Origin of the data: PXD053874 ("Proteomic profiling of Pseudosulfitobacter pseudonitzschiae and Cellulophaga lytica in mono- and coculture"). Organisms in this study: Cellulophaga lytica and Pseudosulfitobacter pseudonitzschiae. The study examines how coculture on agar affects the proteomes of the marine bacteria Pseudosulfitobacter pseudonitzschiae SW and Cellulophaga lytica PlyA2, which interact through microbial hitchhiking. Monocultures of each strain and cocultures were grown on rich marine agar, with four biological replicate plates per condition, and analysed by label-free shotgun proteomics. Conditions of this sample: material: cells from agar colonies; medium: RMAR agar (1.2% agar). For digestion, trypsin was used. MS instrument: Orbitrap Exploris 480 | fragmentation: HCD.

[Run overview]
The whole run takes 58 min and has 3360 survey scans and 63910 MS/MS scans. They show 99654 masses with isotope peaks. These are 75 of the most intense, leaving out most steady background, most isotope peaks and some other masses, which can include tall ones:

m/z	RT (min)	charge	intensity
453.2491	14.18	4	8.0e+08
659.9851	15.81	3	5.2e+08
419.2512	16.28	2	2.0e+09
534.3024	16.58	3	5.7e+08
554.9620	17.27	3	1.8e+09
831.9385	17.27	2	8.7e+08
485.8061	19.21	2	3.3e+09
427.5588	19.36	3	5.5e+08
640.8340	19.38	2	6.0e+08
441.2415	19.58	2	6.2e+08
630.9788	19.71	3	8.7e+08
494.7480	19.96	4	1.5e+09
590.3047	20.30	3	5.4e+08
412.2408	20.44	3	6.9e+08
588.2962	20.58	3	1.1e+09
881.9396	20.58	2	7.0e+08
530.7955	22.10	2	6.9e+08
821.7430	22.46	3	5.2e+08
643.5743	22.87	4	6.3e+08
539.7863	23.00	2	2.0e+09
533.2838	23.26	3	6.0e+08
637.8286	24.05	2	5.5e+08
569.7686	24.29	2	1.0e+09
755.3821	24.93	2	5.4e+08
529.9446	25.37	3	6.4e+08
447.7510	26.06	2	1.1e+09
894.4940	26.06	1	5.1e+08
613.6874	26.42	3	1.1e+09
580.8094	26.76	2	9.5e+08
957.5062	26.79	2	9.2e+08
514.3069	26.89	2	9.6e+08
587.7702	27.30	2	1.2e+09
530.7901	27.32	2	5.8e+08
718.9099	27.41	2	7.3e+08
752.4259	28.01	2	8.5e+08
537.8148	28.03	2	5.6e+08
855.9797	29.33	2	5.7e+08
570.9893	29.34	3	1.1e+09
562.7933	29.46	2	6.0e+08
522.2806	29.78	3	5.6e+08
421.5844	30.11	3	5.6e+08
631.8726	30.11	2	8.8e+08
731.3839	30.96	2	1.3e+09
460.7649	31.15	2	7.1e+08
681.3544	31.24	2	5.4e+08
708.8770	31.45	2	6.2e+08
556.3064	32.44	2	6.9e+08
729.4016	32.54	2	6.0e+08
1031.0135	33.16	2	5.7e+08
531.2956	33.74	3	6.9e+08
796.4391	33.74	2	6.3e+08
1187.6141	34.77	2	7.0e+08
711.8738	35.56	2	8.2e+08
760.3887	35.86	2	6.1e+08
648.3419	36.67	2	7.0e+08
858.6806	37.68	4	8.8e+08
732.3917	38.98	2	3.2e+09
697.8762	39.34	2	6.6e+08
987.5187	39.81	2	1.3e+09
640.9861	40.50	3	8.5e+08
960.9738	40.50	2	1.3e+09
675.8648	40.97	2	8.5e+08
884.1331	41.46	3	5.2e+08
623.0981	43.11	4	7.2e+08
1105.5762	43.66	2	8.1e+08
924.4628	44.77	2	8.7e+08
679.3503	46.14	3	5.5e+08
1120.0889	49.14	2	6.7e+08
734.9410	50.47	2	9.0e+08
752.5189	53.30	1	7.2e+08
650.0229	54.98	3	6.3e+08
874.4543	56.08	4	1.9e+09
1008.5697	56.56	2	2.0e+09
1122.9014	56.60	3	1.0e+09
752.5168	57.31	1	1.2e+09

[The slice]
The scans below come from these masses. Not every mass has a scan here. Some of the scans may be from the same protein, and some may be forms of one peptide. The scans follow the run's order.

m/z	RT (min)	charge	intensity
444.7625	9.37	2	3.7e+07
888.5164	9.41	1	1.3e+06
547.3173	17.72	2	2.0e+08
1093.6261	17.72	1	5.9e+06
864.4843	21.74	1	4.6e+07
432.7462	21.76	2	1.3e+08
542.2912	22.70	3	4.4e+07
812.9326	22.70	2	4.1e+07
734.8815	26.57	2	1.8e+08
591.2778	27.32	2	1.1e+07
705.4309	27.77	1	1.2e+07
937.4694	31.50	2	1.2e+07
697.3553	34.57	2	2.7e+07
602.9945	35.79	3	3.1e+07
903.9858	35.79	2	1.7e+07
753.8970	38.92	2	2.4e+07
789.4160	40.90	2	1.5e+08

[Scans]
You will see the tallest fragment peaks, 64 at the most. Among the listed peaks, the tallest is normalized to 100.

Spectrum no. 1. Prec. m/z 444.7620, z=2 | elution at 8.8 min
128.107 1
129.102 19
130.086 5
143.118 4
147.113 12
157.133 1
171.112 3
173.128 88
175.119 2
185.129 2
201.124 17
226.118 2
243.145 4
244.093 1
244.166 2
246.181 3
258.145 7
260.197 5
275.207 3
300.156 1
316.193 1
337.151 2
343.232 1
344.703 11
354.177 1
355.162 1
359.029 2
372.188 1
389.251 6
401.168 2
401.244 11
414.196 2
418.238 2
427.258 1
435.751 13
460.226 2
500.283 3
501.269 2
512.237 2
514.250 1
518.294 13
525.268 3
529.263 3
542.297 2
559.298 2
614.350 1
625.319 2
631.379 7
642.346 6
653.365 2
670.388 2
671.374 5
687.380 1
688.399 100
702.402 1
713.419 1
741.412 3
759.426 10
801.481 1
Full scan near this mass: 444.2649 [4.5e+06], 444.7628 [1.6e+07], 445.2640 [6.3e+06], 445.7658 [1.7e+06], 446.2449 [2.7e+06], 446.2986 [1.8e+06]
What each peak is:
ion	m/z
y1 +K	147.113
y2 +K	275.207
y3 +N	389.251
y4 +E	518.294
y5 +I	631.379
y5++	316.193
y6 +G	688.399
y6++	344.703
y7 +L	801.481
y7++	401.244
b2 +SL	201.124
b3 +G	258.145
y1-H2O	129.102
y1-NH3	130.086
y4-H2O	500.283
y4-NH3	501.269
y5-NH3	614.350
y6-H2O	670.388
y6-NH3	671.374
a2	173.128
precursor-H2O++	435.751
internal-LG-CO	143.118
internal-LG	171.112
internal-NK	243.145
internal-EN	244.093
internal-GIE	300.156
internal-ENK-H2O	354.177
internal-ENK	372.188
internal-GIEN	414.196
ID: SLGIENKK
Probability correct: 0.99
Not ruled out: none close
From: Large ribosomal subunit protein uL4 (rplD, F0REZ3)

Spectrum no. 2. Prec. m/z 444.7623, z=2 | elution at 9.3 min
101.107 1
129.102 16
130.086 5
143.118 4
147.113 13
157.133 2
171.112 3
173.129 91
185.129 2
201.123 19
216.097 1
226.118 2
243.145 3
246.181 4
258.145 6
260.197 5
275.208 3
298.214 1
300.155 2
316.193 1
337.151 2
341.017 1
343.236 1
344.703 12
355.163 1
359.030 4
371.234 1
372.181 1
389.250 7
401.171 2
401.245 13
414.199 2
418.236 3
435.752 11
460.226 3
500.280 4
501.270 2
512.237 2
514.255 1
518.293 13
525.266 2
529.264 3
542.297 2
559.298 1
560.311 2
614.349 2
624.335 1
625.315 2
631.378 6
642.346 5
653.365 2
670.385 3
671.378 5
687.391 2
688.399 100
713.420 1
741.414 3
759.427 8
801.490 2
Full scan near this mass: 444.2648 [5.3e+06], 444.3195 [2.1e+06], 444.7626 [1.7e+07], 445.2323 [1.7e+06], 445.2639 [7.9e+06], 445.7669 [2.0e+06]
Same precursor as scan 1. The peaks in common include scan 1's y3, y4, y5, y5++, y6, y6++, y7 and y7++.
What each peak is:
ion	m/z
y1 +K	147.113
y2 +K	275.208
y3 +N	389.250
y4 +E	518.293
y5 +I	631.378
y5++	316.193
y6 +G	688.399
y6++	344.703
y7 +L	801.490
y7++	401.245
b2 +SL	201.123
b3 +G	258.145
y1-H2O	129.102
y1-NH3	130.086
y4-H2O	500.280
y4-NH3	501.270
y5-NH3	614.349
y6-H2O	670.385
y6-NH3	671.378
a2	173.129
precursor-H2O++	435.752
internal-LG-CO	143.118
internal-LG	171.112
internal-NK	243.145
internal-GIE	300.155
internal-GIEN	414.199
Imm-K	101.107
ID: SLGIENKK
Probability correct: 0.99
Not ruled out: none close
From: Large ribosomal subunit protein uL4 (rplD, F0REZ3)
Probably co-isolated: KGDEVIVK/2 at m/z 444.26, with y2 246.181, b5 529.264, b6 642.346, b7 741.414, y7 759.427

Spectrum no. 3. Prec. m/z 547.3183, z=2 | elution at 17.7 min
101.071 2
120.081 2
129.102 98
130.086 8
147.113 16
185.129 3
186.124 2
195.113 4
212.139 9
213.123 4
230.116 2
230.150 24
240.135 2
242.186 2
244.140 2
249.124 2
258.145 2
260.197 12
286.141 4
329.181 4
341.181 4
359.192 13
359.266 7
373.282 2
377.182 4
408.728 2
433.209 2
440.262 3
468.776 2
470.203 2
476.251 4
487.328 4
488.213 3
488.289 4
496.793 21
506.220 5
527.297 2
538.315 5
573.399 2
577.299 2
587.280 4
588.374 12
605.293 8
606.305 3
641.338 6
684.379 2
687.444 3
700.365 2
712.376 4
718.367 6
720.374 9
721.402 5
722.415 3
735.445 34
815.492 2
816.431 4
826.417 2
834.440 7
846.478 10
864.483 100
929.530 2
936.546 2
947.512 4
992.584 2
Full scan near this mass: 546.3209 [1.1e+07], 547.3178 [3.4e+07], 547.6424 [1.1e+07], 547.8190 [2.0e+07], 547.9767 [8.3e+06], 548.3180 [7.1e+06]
What each peak is:
ion	m/z
y1 +K	147.113
y2 +L	260.197
y3 +V	359.266
y4 +Q	487.328
y5 +T	588.374
y6 +F	735.445
y7 +E	864.483
y8 +K	992.584
y8++	496.793
b2 +TK	230.150
b3 +E	359.192
b7	834.440
b8 +L	947.512
y1-H2O	129.102
y1-NH3	130.086
y2-H2O	242.186
y7-H2O	846.478
y8-NH3++	488.289
b2-H2O	212.139
b2-NH3	213.123
b3-H2O	341.181
b7-H2O	816.431
precursor-H2O++	538.315
internal-TQ	230.116
internal-KE-H2O	240.135
internal-FT	249.124
internal-KE	258.145
internal-TQV	329.181
internal-FTQ	377.182
internal-FTQV	476.251
Imm-Q	101.071
Imm-F	120.081
ID: TKEFTQVLK
Probability correct: 0.99
Not ruled out: none close
From: Large ribosomal subunit protein uL4 (rplD, F0REZ3)

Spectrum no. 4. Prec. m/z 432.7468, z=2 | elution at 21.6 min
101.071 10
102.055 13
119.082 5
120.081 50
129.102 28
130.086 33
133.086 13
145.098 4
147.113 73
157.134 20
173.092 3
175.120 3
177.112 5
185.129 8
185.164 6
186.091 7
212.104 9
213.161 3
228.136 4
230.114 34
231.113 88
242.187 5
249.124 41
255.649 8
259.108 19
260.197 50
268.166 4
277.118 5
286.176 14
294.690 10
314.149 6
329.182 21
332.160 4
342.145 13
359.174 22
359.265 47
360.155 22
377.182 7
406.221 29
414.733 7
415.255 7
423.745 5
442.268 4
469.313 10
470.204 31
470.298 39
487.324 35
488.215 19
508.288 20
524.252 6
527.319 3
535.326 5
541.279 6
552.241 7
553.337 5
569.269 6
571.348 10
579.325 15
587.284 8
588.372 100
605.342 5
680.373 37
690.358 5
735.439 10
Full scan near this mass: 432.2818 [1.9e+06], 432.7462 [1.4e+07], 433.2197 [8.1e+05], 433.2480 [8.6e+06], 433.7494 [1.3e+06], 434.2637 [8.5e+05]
Compared with scan 3, this peptide measures about 229.14 Da lighter. Shared peaks include that scan's y1, y2, y3, y4, y5 and y6.
What each peak is:
ion	m/z
y1 +K	147.113
y2 +L	260.197
y3 +V	359.265
y4 +Q	487.324
y5 +T	588.372
y5++	294.690
y6 +F	735.439
b2 +EF	277.118
y1-H2O	129.102
y1-NH3	130.086
y2-H2O	242.187
y4-H2O	469.313
y4-NH3	470.298
y5-NH3	571.348
y5-NH3++	286.176
b2-H2O	259.108
b3-H2O	360.155
b4-H2O	488.215
b5-H2O	587.284
a1	102.055
a2	249.124
precursor-H2O++	423.745
internal-VL-CO	185.164
internal-TQ-H2O	212.104
internal-VL	213.161
internal-QV	228.136
internal-TQ	230.114
internal-TQV	329.182
internal-FTQ-H2O	359.174
internal-FTQ	377.182
internal-TQVL	442.268
Imm-Q	101.071
Imm-F	120.081
ID: EFTQVLK
Probability correct: 0.99
Not ruled out: none close
From: Large ribosomal subunit protein uL4 (rplD, F0REZ3)

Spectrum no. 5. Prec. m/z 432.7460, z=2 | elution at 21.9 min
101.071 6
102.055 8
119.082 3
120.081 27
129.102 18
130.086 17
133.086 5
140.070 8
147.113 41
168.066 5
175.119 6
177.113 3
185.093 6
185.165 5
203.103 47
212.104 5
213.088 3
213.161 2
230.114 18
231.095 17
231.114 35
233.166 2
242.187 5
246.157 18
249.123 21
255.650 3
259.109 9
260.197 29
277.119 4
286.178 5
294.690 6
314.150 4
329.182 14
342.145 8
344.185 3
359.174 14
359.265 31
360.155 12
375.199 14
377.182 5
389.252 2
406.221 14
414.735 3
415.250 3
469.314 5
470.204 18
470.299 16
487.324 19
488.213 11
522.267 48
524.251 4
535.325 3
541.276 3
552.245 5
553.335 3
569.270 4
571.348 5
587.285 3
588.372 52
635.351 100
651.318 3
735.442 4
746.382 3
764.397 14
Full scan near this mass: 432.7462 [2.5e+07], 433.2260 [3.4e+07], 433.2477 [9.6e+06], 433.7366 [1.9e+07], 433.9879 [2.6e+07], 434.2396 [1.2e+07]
Same precursor as scan 4 and at about the same time. Shared peaks include scan 4's b2, y1, y2, y3, y4, y5, y5++ and y6.
What each peak is:
ion	m/z
y1 +K	147.113
y2 +L	260.197
y3 +V	359.265
y4 +Q	487.324
y5 +T	588.372
y5++	294.690
y6 +F	735.442
b2 +EF	277.119
y1-H2O	129.102
y1-NH3	130.086
y2-H2O	242.187
y4-H2O	469.314
y4-NH3	470.299
y5-NH3	571.348
y5-NH3++	286.178
b2-H2O	259.109
b3-H2O	360.155
b4-H2O	488.213
b5-H2O	587.285
a1	102.055
a2	249.123
internal-TQV	329.182
internal-FTQ-H2O	359.174
internal-FTQ	377.182
Imm-Q	101.071
Imm-F	120.081
ID: EFTQVLK
Probability correct: 0.99
Not ruled out: none close
From: Large ribosomal subunit protein uL4 (rplD, F0REZ3)
Probably co-isolated: TLEFNNK/2 at m/z 433.23, with b3 344.185, y3 375.199, y4 522.267, y6 764.397

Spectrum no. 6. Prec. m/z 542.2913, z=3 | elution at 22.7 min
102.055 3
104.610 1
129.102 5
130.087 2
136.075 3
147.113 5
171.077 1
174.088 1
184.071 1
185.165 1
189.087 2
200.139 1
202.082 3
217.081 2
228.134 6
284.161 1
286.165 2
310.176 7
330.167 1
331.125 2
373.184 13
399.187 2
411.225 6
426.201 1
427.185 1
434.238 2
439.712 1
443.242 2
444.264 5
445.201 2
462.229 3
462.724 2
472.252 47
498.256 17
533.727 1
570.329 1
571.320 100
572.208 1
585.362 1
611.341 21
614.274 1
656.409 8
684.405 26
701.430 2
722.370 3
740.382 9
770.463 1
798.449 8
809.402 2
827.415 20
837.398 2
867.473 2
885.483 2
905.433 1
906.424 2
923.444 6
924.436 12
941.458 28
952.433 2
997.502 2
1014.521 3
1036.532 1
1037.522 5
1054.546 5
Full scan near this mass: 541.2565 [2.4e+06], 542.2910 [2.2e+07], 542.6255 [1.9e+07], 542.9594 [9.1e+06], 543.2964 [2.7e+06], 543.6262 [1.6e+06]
What each peak is:
ion	m/z
y1 +K	147.113
y2 +Y	310.176
y3 +T	411.225
y4 +S	498.256
y5 +L	611.341
y6 +E	740.382
y7 +S	827.415
y8 +N	941.458
y9 +I	1054.546
b3 +RSE	373.184
b4 +V	472.252
b5 +V	571.320
b5++	286.165
b6 +I	684.405
b7 +N	798.449
b8 +S	885.483
b8++	443.242
b9 +E	1014.521
y1-H2O	129.102
y1-NH3	130.087
y6-H2O	722.370
y7-H2O	809.402
y8-H2O	923.444
y8-NH3	924.436
y8-H2O++	462.229
y8-NH3++	462.724
y9-H2O	1036.532
y9-NH3	1037.522
b8-H2O	867.473
b8-H2O++	434.238
b9-NH3	997.502
a6	656.409
internal-ST-H2O	171.077
internal-NS-CO	174.088
internal-NS-H2O	184.071
internal-ST	189.087
internal-IN-CO	200.139
internal-NS	202.082
internal-SE	217.081
internal-IN	228.134
internal-SEL	330.167
internal-NSE	331.125
Imm-E	102.055
Imm-Y	136.075
ID: RSEVVINSELSTYK
Probability correct: 0.99
Not ruled out: none close
From: Large ribosomal subunit protein uL4 (rplD, F0REZ3)

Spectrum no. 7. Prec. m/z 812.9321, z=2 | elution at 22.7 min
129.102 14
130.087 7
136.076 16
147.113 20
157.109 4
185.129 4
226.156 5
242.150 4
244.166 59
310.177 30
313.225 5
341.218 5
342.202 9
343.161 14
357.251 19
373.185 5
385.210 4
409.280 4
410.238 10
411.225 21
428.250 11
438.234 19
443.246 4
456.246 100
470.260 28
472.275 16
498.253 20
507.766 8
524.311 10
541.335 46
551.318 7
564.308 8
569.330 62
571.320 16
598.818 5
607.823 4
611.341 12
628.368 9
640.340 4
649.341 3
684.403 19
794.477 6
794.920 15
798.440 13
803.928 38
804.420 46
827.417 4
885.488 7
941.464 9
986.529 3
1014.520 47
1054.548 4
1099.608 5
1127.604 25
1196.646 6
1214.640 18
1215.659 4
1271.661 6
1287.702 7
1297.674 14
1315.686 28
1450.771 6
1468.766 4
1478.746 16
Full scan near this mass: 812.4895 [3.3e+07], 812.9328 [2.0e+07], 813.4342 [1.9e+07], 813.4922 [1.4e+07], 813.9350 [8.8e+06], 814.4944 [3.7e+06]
The same neutral mass as scan 6, at another charge and at about the same time. The peaks in common include that scan's y1, y2, y3, y4, y5, y7, y8 and y9.
What each peak is:
ion	m/z
y1 +K	147.113
y2 +Y	310.177
y3 +T	411.225
y4 +S	498.253
y5 +L	611.341
y7 +SE	827.417
y8 +N	941.464
y9 +I	1054.548
y13	1468.766
b3 +RSE	373.185
b5 +VV	571.320
b6 +I	684.403
b7 +N	798.440
b8 +S	885.488
b8++	443.246
b9 +E	1014.520
b9++	507.766
b10 +L	1127.604
b10++	564.308
b11 +S	1214.640
b11++	607.823
b12 +T	1315.686
b13 +Y	1478.746
y1-H2O	129.102
y1-NH3	130.087
b11-H2O	1196.646
b11-H2O++	598.818
b12-H2O	1297.674
b12-H2O++	649.341
a9	986.529
a10	1099.608
precursor-H2O++	803.928
precursor-NH3++	804.420
Imm-Y	136.076
ID: RSEVVINSELSTYK
Probability correct: 0.99
Not ruled out: none close
From: Large ribosomal subunit protein uL4 (rplD, F0REZ3)

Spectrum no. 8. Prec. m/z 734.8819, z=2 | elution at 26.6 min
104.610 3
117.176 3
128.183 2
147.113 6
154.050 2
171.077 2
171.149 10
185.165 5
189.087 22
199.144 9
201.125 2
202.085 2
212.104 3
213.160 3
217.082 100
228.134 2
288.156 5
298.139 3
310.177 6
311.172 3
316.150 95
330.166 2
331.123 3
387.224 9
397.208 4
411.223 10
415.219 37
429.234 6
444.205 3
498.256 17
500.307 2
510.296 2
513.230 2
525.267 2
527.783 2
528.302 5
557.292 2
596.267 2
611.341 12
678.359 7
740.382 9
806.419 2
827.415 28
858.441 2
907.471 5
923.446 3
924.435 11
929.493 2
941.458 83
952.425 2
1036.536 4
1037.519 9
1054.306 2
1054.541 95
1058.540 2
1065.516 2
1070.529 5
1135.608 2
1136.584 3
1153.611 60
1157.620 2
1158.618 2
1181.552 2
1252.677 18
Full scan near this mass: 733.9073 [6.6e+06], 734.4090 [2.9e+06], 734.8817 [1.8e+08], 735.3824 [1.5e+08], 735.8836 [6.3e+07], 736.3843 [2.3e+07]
Compared with scan 7, this peptide measures about 156.10 Da lighter. Shared peaks include that scan's y1, y2, y3, y4, y5, y7, y8 and y9. Shifted by that mass: that scan's b3 to 217.082 (b2 here), b5 to 415.219 (b4 here), b6 to 528.302 (b5 here), b11 to 1058.540 (b10 here).
What each peak is:
ion	m/z
y1 +K	147.113
y2 +Y	310.177
y3 +T	411.223
y4 +S	498.256
y5 +L	611.341
y6 +E	740.382
y7 +S	827.415
y8 +N	941.458
y9 +I	1054.541
y10 +V	1153.611
y11 +V	1252.677
b2 +SE	217.082
b3 +V	316.150
b4 +V	415.219
b5 +I	528.302
b10	1058.540
y8-H2O	923.446
y8-NH3	924.435
y9-H2O	1036.536
y9-NH3	1037.519
y10-H2O	1135.608
y10-NH3	1136.584
b3-H2O	298.139
b4-H2O	397.208
b5-H2O	510.296
a2	189.087
a3	288.156
a4	387.224
a5	500.307
internal-VV-CO	171.149
internal-VI-CO	185.165
internal-VV	199.144
internal-LS	201.125
internal-VI	213.160
internal-IN	228.134
internal-SEL	330.166
internal-NSE	331.123
ID: SEVVINSELSTYK
Probability correct: 0.99
Not ruled out: none close
From: Large ribosomal subunit protein uL4 (rplD, F0REZ3)

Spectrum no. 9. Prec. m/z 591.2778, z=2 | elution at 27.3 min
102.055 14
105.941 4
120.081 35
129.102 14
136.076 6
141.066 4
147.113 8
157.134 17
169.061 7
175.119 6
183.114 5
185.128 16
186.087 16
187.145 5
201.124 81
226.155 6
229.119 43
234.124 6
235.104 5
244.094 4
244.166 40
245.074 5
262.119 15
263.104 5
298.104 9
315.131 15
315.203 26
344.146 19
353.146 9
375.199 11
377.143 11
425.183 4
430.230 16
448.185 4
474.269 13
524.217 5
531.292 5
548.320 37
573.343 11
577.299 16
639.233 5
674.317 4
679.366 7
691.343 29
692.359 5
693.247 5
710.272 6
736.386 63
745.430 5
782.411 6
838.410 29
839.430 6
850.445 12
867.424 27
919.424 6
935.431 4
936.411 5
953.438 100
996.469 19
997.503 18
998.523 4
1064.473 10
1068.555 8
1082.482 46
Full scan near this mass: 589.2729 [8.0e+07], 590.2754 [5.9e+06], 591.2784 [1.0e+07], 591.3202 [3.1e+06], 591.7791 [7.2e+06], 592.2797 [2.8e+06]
What each peak is:
ion	m/z
y1 +K	147.113
y2 +P	244.166
y3 +A	315.203
y4 +D	430.230
y5 +F	577.299
y6 +N	691.343
y7 +F	838.410
y8 +D	953.438
y9 +E	1082.482
b2 +VE	229.119
b3 +D	344.146
y1-H2O	129.102
y2-H2O	226.155
y6-NH3	674.317
y8-H2O	935.431
y8-NH3	936.411
y9-H2O	1064.473
a2	201.124
internal-FN-CO	234.124
internal-FN	262.119
internal-DF	263.104
internal-DFN	377.143
internal-NFDA	448.185
internal-DFNF	524.217
Imm-E	102.055
Imm-F	120.081
ID: VEDFNFDAPK
Probability correct: 0.99
Not ruled out: none close
From: Large ribosomal subunit protein uL4 (rplD, F0REZ3)

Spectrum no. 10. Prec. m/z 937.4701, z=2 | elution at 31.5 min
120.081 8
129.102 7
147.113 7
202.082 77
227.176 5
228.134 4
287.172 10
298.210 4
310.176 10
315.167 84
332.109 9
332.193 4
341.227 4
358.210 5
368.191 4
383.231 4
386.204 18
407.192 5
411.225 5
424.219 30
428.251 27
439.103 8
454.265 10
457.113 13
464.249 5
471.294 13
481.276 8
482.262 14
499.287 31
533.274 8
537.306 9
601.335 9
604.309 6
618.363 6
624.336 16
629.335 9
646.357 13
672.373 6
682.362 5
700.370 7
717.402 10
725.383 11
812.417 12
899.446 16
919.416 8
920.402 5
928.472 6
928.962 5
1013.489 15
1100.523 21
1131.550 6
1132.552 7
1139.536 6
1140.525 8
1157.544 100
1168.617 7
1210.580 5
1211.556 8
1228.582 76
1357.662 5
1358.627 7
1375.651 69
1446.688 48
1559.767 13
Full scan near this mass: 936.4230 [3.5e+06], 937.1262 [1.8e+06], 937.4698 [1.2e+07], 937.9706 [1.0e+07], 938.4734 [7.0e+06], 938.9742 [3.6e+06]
What each peak is:
ion	m/z
y1 +K	147.113
y2 +Y	310.176
y3 +N	424.219
y4 +I	537.306
y5 +S	624.336
y6 +T	725.383
y7 +S	812.417
y8 +S	899.446
y9 +N	1013.489
y10 +S	1100.523
y11 +G	1157.544
y12 +A	1228.582
y13 +F	1375.651
y14 +A	1446.688
y15 +L	1559.767
b2 +SN	202.082
b3 +I	315.167
b4 +L	428.251
b5 +A	499.287
b6 +F	646.357
y1-H2O	129.102
y3-NH3	407.192
y11-H2O	1139.536
y11-NH3	1140.525
y12-H2O	1210.580
y12-NH3	1211.556
y13-NH3	1358.627
b4-NH3	411.225
b5-H2O	481.276
b5-NH3	482.262
b6-NH3	629.335
b7-NH3	700.370
b12-H2O	1131.550
a3	287.172
a5	471.294
a6	618.363
precursor-H2O++	928.472
precursor-NH3++	928.962
internal-IL	227.176
internal-NI	228.134
internal-ILA	298.210
Imm-F	120.081
b12-H2O isotope	1132.552
ID: SNILAFAGSNSSTSINYK
Probability correct: 0.99
Not ruled out: none close
From: NADPH-dependent FMN reductase (Celly_3019, F0RCV4)

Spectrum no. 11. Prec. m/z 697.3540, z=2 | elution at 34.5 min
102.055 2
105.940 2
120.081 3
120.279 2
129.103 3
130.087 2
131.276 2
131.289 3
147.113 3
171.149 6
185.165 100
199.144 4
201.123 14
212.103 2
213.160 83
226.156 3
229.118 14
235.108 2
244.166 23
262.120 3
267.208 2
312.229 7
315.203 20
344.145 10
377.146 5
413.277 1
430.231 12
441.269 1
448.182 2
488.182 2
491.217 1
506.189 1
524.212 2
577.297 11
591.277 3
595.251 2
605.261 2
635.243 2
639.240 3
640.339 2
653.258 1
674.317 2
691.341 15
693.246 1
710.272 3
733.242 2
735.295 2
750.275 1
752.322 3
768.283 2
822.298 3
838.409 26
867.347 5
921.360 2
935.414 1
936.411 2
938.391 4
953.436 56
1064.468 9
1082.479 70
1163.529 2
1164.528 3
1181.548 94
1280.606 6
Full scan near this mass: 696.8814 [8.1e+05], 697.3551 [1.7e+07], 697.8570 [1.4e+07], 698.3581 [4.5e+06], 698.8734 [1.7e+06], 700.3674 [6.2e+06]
Compared with scan 9, this peptide measures about 212.15 Da heavier. Shared peaks include that scan's y2, y3, y4, y5, y6, y7, y8 and y9. Moved by the same mass: that scan's b2 to 441.269 (b4 here).
What each peak is:
ion	m/z
y1 +K	147.113
y2 +P	244.166
y3 +A	315.203
y4 +D	430.231
y5 +F	577.297
y6 +N	691.341
y7 +F	838.409
y8 +D	953.436
y9 +E	1082.479
y10 +V	1181.548
y10++	591.277
y11 +V	1280.606
b2 +LV	213.160
b3 +V	312.229
b4 +E	441.269
y1-H2O	129.103
y1-NH3	130.087
y2-H2O	226.156
y6-NH3	674.317
y8-NH3	936.411
y9-H2O	1064.468
y10-H2O	1163.529
y10-NH3	1164.528
a2	185.165
a4	413.277
internal-VV-CO	171.149
internal-VV	199.144
internal-VE-CO	201.123
internal-VE	229.118
internal-FN	262.120
internal-VED	344.145
internal-DFN	377.146
internal-NFDA	448.182
internal-VEDF	491.217
internal-EDFN	506.189
internal-DFNF	524.212
Imm-E	102.055
Imm-F	120.081
ID: LVVEDFNFDAPK
Probability correct: 0.99
Not ruled out: none close
From: Large ribosomal subunit protein uL4 (rplD, F0REZ3)

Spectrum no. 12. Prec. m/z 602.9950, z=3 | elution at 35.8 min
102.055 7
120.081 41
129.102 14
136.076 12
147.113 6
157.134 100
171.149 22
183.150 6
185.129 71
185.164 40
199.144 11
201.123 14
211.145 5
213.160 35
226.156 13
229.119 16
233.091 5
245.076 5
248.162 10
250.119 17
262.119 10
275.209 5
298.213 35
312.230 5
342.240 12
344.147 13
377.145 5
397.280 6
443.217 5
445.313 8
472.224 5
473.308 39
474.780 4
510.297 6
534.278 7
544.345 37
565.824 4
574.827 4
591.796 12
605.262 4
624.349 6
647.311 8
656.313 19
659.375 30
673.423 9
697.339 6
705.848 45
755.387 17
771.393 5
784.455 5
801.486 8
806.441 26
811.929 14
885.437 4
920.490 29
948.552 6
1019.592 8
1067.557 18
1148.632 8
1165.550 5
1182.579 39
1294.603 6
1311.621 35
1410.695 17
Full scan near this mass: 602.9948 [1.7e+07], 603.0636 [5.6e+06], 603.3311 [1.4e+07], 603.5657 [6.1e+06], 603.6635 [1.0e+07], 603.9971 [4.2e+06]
What each peak is:
ion	m/z
y1 +K	147.113
y2 +T	248.162
y4 +PK	473.308
y5 +A	544.345
y6 +D	659.375
y7 +F	806.441
y8 +N	920.490
y9 +F	1067.557
y9++	534.278
y10 +D	1182.579
y10++	591.796
y11 +E	1311.621
y11++	656.313
y12 +V	1410.695
y12++	705.848
y13++ +V	755.387
y14++ +L	811.929
b2 +AI	185.129
b3 +L	298.213
b4 +V	397.280
y1-H2O	129.102
y10-NH3	1165.550
y11-NH3	1294.603
y11-H2O++	647.311
y12-NH3++	697.339
b14-H2O++	771.393
a2	157.134
internal-VV-CO	171.149
internal-LV-CO	185.164
internal-VV	199.144
internal-VE-CO	201.123
internal-LV	213.160
internal-PK	226.156
internal-VE	229.119
internal-ED	245.076
internal-FN	262.119
internal-LVV	312.230
internal-VED	344.147
internal-DFN	377.145
internal-VVED	443.217
Imm-E	102.055
Imm-F	120.081
ID: AILVVEDFNFDAPKTK
Probability correct: 0.99
Not ruled out: none close
From: Large ribosomal subunit protein uL4 (rplD, F0REZ3)

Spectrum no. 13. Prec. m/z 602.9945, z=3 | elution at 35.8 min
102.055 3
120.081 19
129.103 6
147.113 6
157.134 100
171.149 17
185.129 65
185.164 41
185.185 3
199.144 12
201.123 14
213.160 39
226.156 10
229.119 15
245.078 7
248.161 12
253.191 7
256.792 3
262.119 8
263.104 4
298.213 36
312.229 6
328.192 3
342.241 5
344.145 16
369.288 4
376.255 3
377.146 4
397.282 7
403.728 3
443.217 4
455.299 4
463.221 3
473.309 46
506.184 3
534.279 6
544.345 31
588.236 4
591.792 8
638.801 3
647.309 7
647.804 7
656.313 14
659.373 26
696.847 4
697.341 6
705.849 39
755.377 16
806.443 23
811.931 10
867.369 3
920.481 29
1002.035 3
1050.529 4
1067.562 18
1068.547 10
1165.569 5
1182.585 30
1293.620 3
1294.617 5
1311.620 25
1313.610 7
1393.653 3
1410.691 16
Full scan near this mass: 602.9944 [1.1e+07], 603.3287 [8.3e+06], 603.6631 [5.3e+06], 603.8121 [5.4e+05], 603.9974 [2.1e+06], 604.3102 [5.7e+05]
The same precursor as scan 12 and at about the same time. Shared peaks include scan 12's y10, y10++, y11, y11++, y12, y12++, y13++ and y14++.
What each peak is:
ion	m/z
y1 +K	147.113
y2 +T	248.161
y3 +K	376.255
y4 +P	473.309
y5 +A	544.345
y6 +D	659.373
y7 +F	806.443
y7++	403.728
y8 +N	920.481
y9 +F	1067.562
y9++	534.279
y10 +D	1182.585
y10++	591.792
y11 +E	1311.620
y11++	656.313
y12 +V	1410.691
y12++	705.849
y13++ +V	755.377
y14++ +L	811.931
b2 +AI	185.129
b3 +L	298.213
b4 +V	397.282
y1-H2O	129.103
y4-H2O	455.299
y9-NH3	1050.529
y10-NH3	1165.569
y11-H2O	1293.620
y11-H2O++	647.309
y11-NH3++	647.804
y12-NH3	1393.653
y12-H2O++	696.847
y12-NH3++	697.341
a2	157.134
a4	369.288
internal-VV-CO	171.149
internal-LV-CO	185.164
internal-VV	199.144
internal-VE-CO	201.123
internal-LV	213.160
internal-PK	226.156
internal-VE	229.119
internal-ED	245.078
internal-FN	262.119
internal-DF	263.104
internal-LVV	312.229
internal-VED	344.145
internal-DFN	377.146
internal-VVED	443.217
Imm-E	102.055
Imm-F	120.081
y11-H2O isotope	1294.617
ID: AILVVEDFNFDAPKTK
Probability correct: 0.99
Not ruled out: none close
From: Large ribosomal subunit protein uL4 (rplD, F0REZ3)

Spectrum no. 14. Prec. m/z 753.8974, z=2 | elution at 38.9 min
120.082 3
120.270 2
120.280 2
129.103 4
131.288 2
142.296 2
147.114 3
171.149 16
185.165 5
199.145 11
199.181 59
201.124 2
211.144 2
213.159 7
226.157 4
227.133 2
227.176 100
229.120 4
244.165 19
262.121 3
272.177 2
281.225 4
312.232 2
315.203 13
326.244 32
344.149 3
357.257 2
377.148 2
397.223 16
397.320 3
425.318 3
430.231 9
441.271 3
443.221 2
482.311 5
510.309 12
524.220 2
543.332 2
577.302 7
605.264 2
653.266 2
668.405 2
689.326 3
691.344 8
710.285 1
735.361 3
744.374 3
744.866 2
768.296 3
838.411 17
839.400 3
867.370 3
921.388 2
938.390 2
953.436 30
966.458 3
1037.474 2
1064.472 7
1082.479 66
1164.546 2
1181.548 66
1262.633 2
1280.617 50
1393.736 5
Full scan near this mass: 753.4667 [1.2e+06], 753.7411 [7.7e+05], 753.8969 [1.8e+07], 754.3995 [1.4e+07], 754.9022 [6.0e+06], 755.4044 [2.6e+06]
Relative to scan 11, this peptide measures about 113.09 Da heavier. The peaks in common include scan 11's y4, y5, y6, y7, y8, y9, y10 and y11. Shifted by that mass: that scan's b2 to 326.244 (b3 here).
What each peak is:
ion	m/z
y1 +K	147.114
y2 +P	244.165
y3 +A	315.203
y4 +D	430.231
y5 +F	577.302
y6 +N	691.344
y7 +F	838.411
y8 +D	953.436
y9 +E	1082.479
y10 +V	1181.548
y11 +V	1280.617
b2 +IL	227.176
b3 +V	326.244
y1-H2O	129.103
y2-H2O	226.157
y9-H2O	1064.472
a2	199.181
internal-VV-CO	171.149
internal-LV-CO	185.165
internal-VV	199.145
internal-VE-CO	201.124
internal-LV	213.159
internal-VE	229.120
internal-FN	262.121
internal-DFN	377.148
internal-LVVE	441.271
Imm-F	120.082
ID: ILVVEDFNFDAPK
Probability correct: 0.99
Not ruled out: none close
From: Large ribosomal subunit protein uL4 (rplD, F0REZ3)

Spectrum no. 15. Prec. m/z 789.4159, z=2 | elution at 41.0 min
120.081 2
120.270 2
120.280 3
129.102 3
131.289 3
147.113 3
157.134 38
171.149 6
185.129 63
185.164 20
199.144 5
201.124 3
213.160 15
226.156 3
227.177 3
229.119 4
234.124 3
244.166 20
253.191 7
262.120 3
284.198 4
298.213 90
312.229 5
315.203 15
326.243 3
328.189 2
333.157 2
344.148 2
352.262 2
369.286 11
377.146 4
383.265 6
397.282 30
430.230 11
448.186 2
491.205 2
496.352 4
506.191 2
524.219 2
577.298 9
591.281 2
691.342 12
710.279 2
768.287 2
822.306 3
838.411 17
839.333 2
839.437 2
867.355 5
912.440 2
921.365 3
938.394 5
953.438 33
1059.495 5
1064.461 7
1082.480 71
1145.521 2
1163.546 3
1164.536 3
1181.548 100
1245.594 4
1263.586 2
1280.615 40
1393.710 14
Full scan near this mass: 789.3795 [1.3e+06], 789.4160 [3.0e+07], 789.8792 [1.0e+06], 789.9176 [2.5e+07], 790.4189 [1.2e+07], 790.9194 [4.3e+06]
Relative to scan 14, the neutral mass is about 71.04 Da heavier. Shared peaks include scan 14's y4, y5, y6, y7, y8, y9, y10 and y11. Shifted by that mass: that scan's b2 to 298.213 (b3 here), b3 to 397.282 (b4 here).
What each peak is:
ion	m/z
y1 +K	147.113
y2 +P	244.166
y3 +A	315.203
y4 +D	430.230
y5 +F	577.298
y6 +N	691.342
y7 +F	838.411
y8 +D	953.438
y9 +E	1082.480
y10 +V	1181.548
y10++	591.281
y11 +V	1280.615
y12 +L	1393.710
b2 +AI	185.129
b3 +L	298.213
b4 +V	397.282
b5 +V	496.352
y1-H2O	129.102
y2-H2O	226.156
y9-H2O	1064.461
y10-H2O	1163.546
y11-NH3	1263.586
a2	157.134
a4	369.286
internal-VV-CO	171.149
internal-LV-CO	185.164
internal-VV	199.144
internal-VE-CO	201.124
internal-LV	213.160
internal-IL	227.177
internal-VE	229.119
internal-FN-CO	234.124
internal-FN	262.120
internal-LVV	312.229
internal-ILV	326.243
internal-VVE	328.189
internal-VED	344.148
internal-DFN	377.146
internal-NFDA	448.186
internal-EDFN	506.191
Imm-F	120.081
ID: AILVVEDFNFDAPK
Probability correct: 0.99
Not ruled out: none close
From: Large ribosomal subunit protein uL4 (rplD, F0REZ3)

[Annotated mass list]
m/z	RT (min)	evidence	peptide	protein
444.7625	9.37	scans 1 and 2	SLGIENKK	rplD
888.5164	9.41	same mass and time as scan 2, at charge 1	SLGIENKK	rplD
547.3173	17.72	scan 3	TKEFTQVLK	rplD
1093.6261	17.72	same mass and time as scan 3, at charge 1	TKEFTQVLK	rplD
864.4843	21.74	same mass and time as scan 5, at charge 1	EFTQVLK	rplD
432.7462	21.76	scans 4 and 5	EFTQVLK	rplD
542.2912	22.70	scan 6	RSEVVINSELSTYK	rplD
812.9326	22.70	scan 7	RSEVVINSELSTYK	rplD
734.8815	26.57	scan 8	SEVVINSELSTYK	rplD
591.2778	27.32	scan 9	VEDFNFDAPK	rplD
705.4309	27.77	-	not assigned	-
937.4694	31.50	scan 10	SNILAFAGSNSSTSINYK	NADPH-dependent FMN reductase (F0RCV4)
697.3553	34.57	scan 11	LVVEDFNFDAPK	rplD
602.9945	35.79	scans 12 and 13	AILVVEDFNFDAPKTK	rplD
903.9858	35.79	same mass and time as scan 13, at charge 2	AILVVEDFNFDAPKTK	rplD
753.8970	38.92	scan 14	ILVVEDFNFDAPK	rplD
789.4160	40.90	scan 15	AILVVEDFNFDAPK	rplD

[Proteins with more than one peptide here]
- Scans 1, 2, 3, 4, 5, 6, 7, 8, 9, 11, 12, 13, 14 and 15: 10 peptides of Large ribosomal subunit protein uL4 (rplD, F0REZ3). These scans cover residues 122-152 and 173-186 of its 209 residues.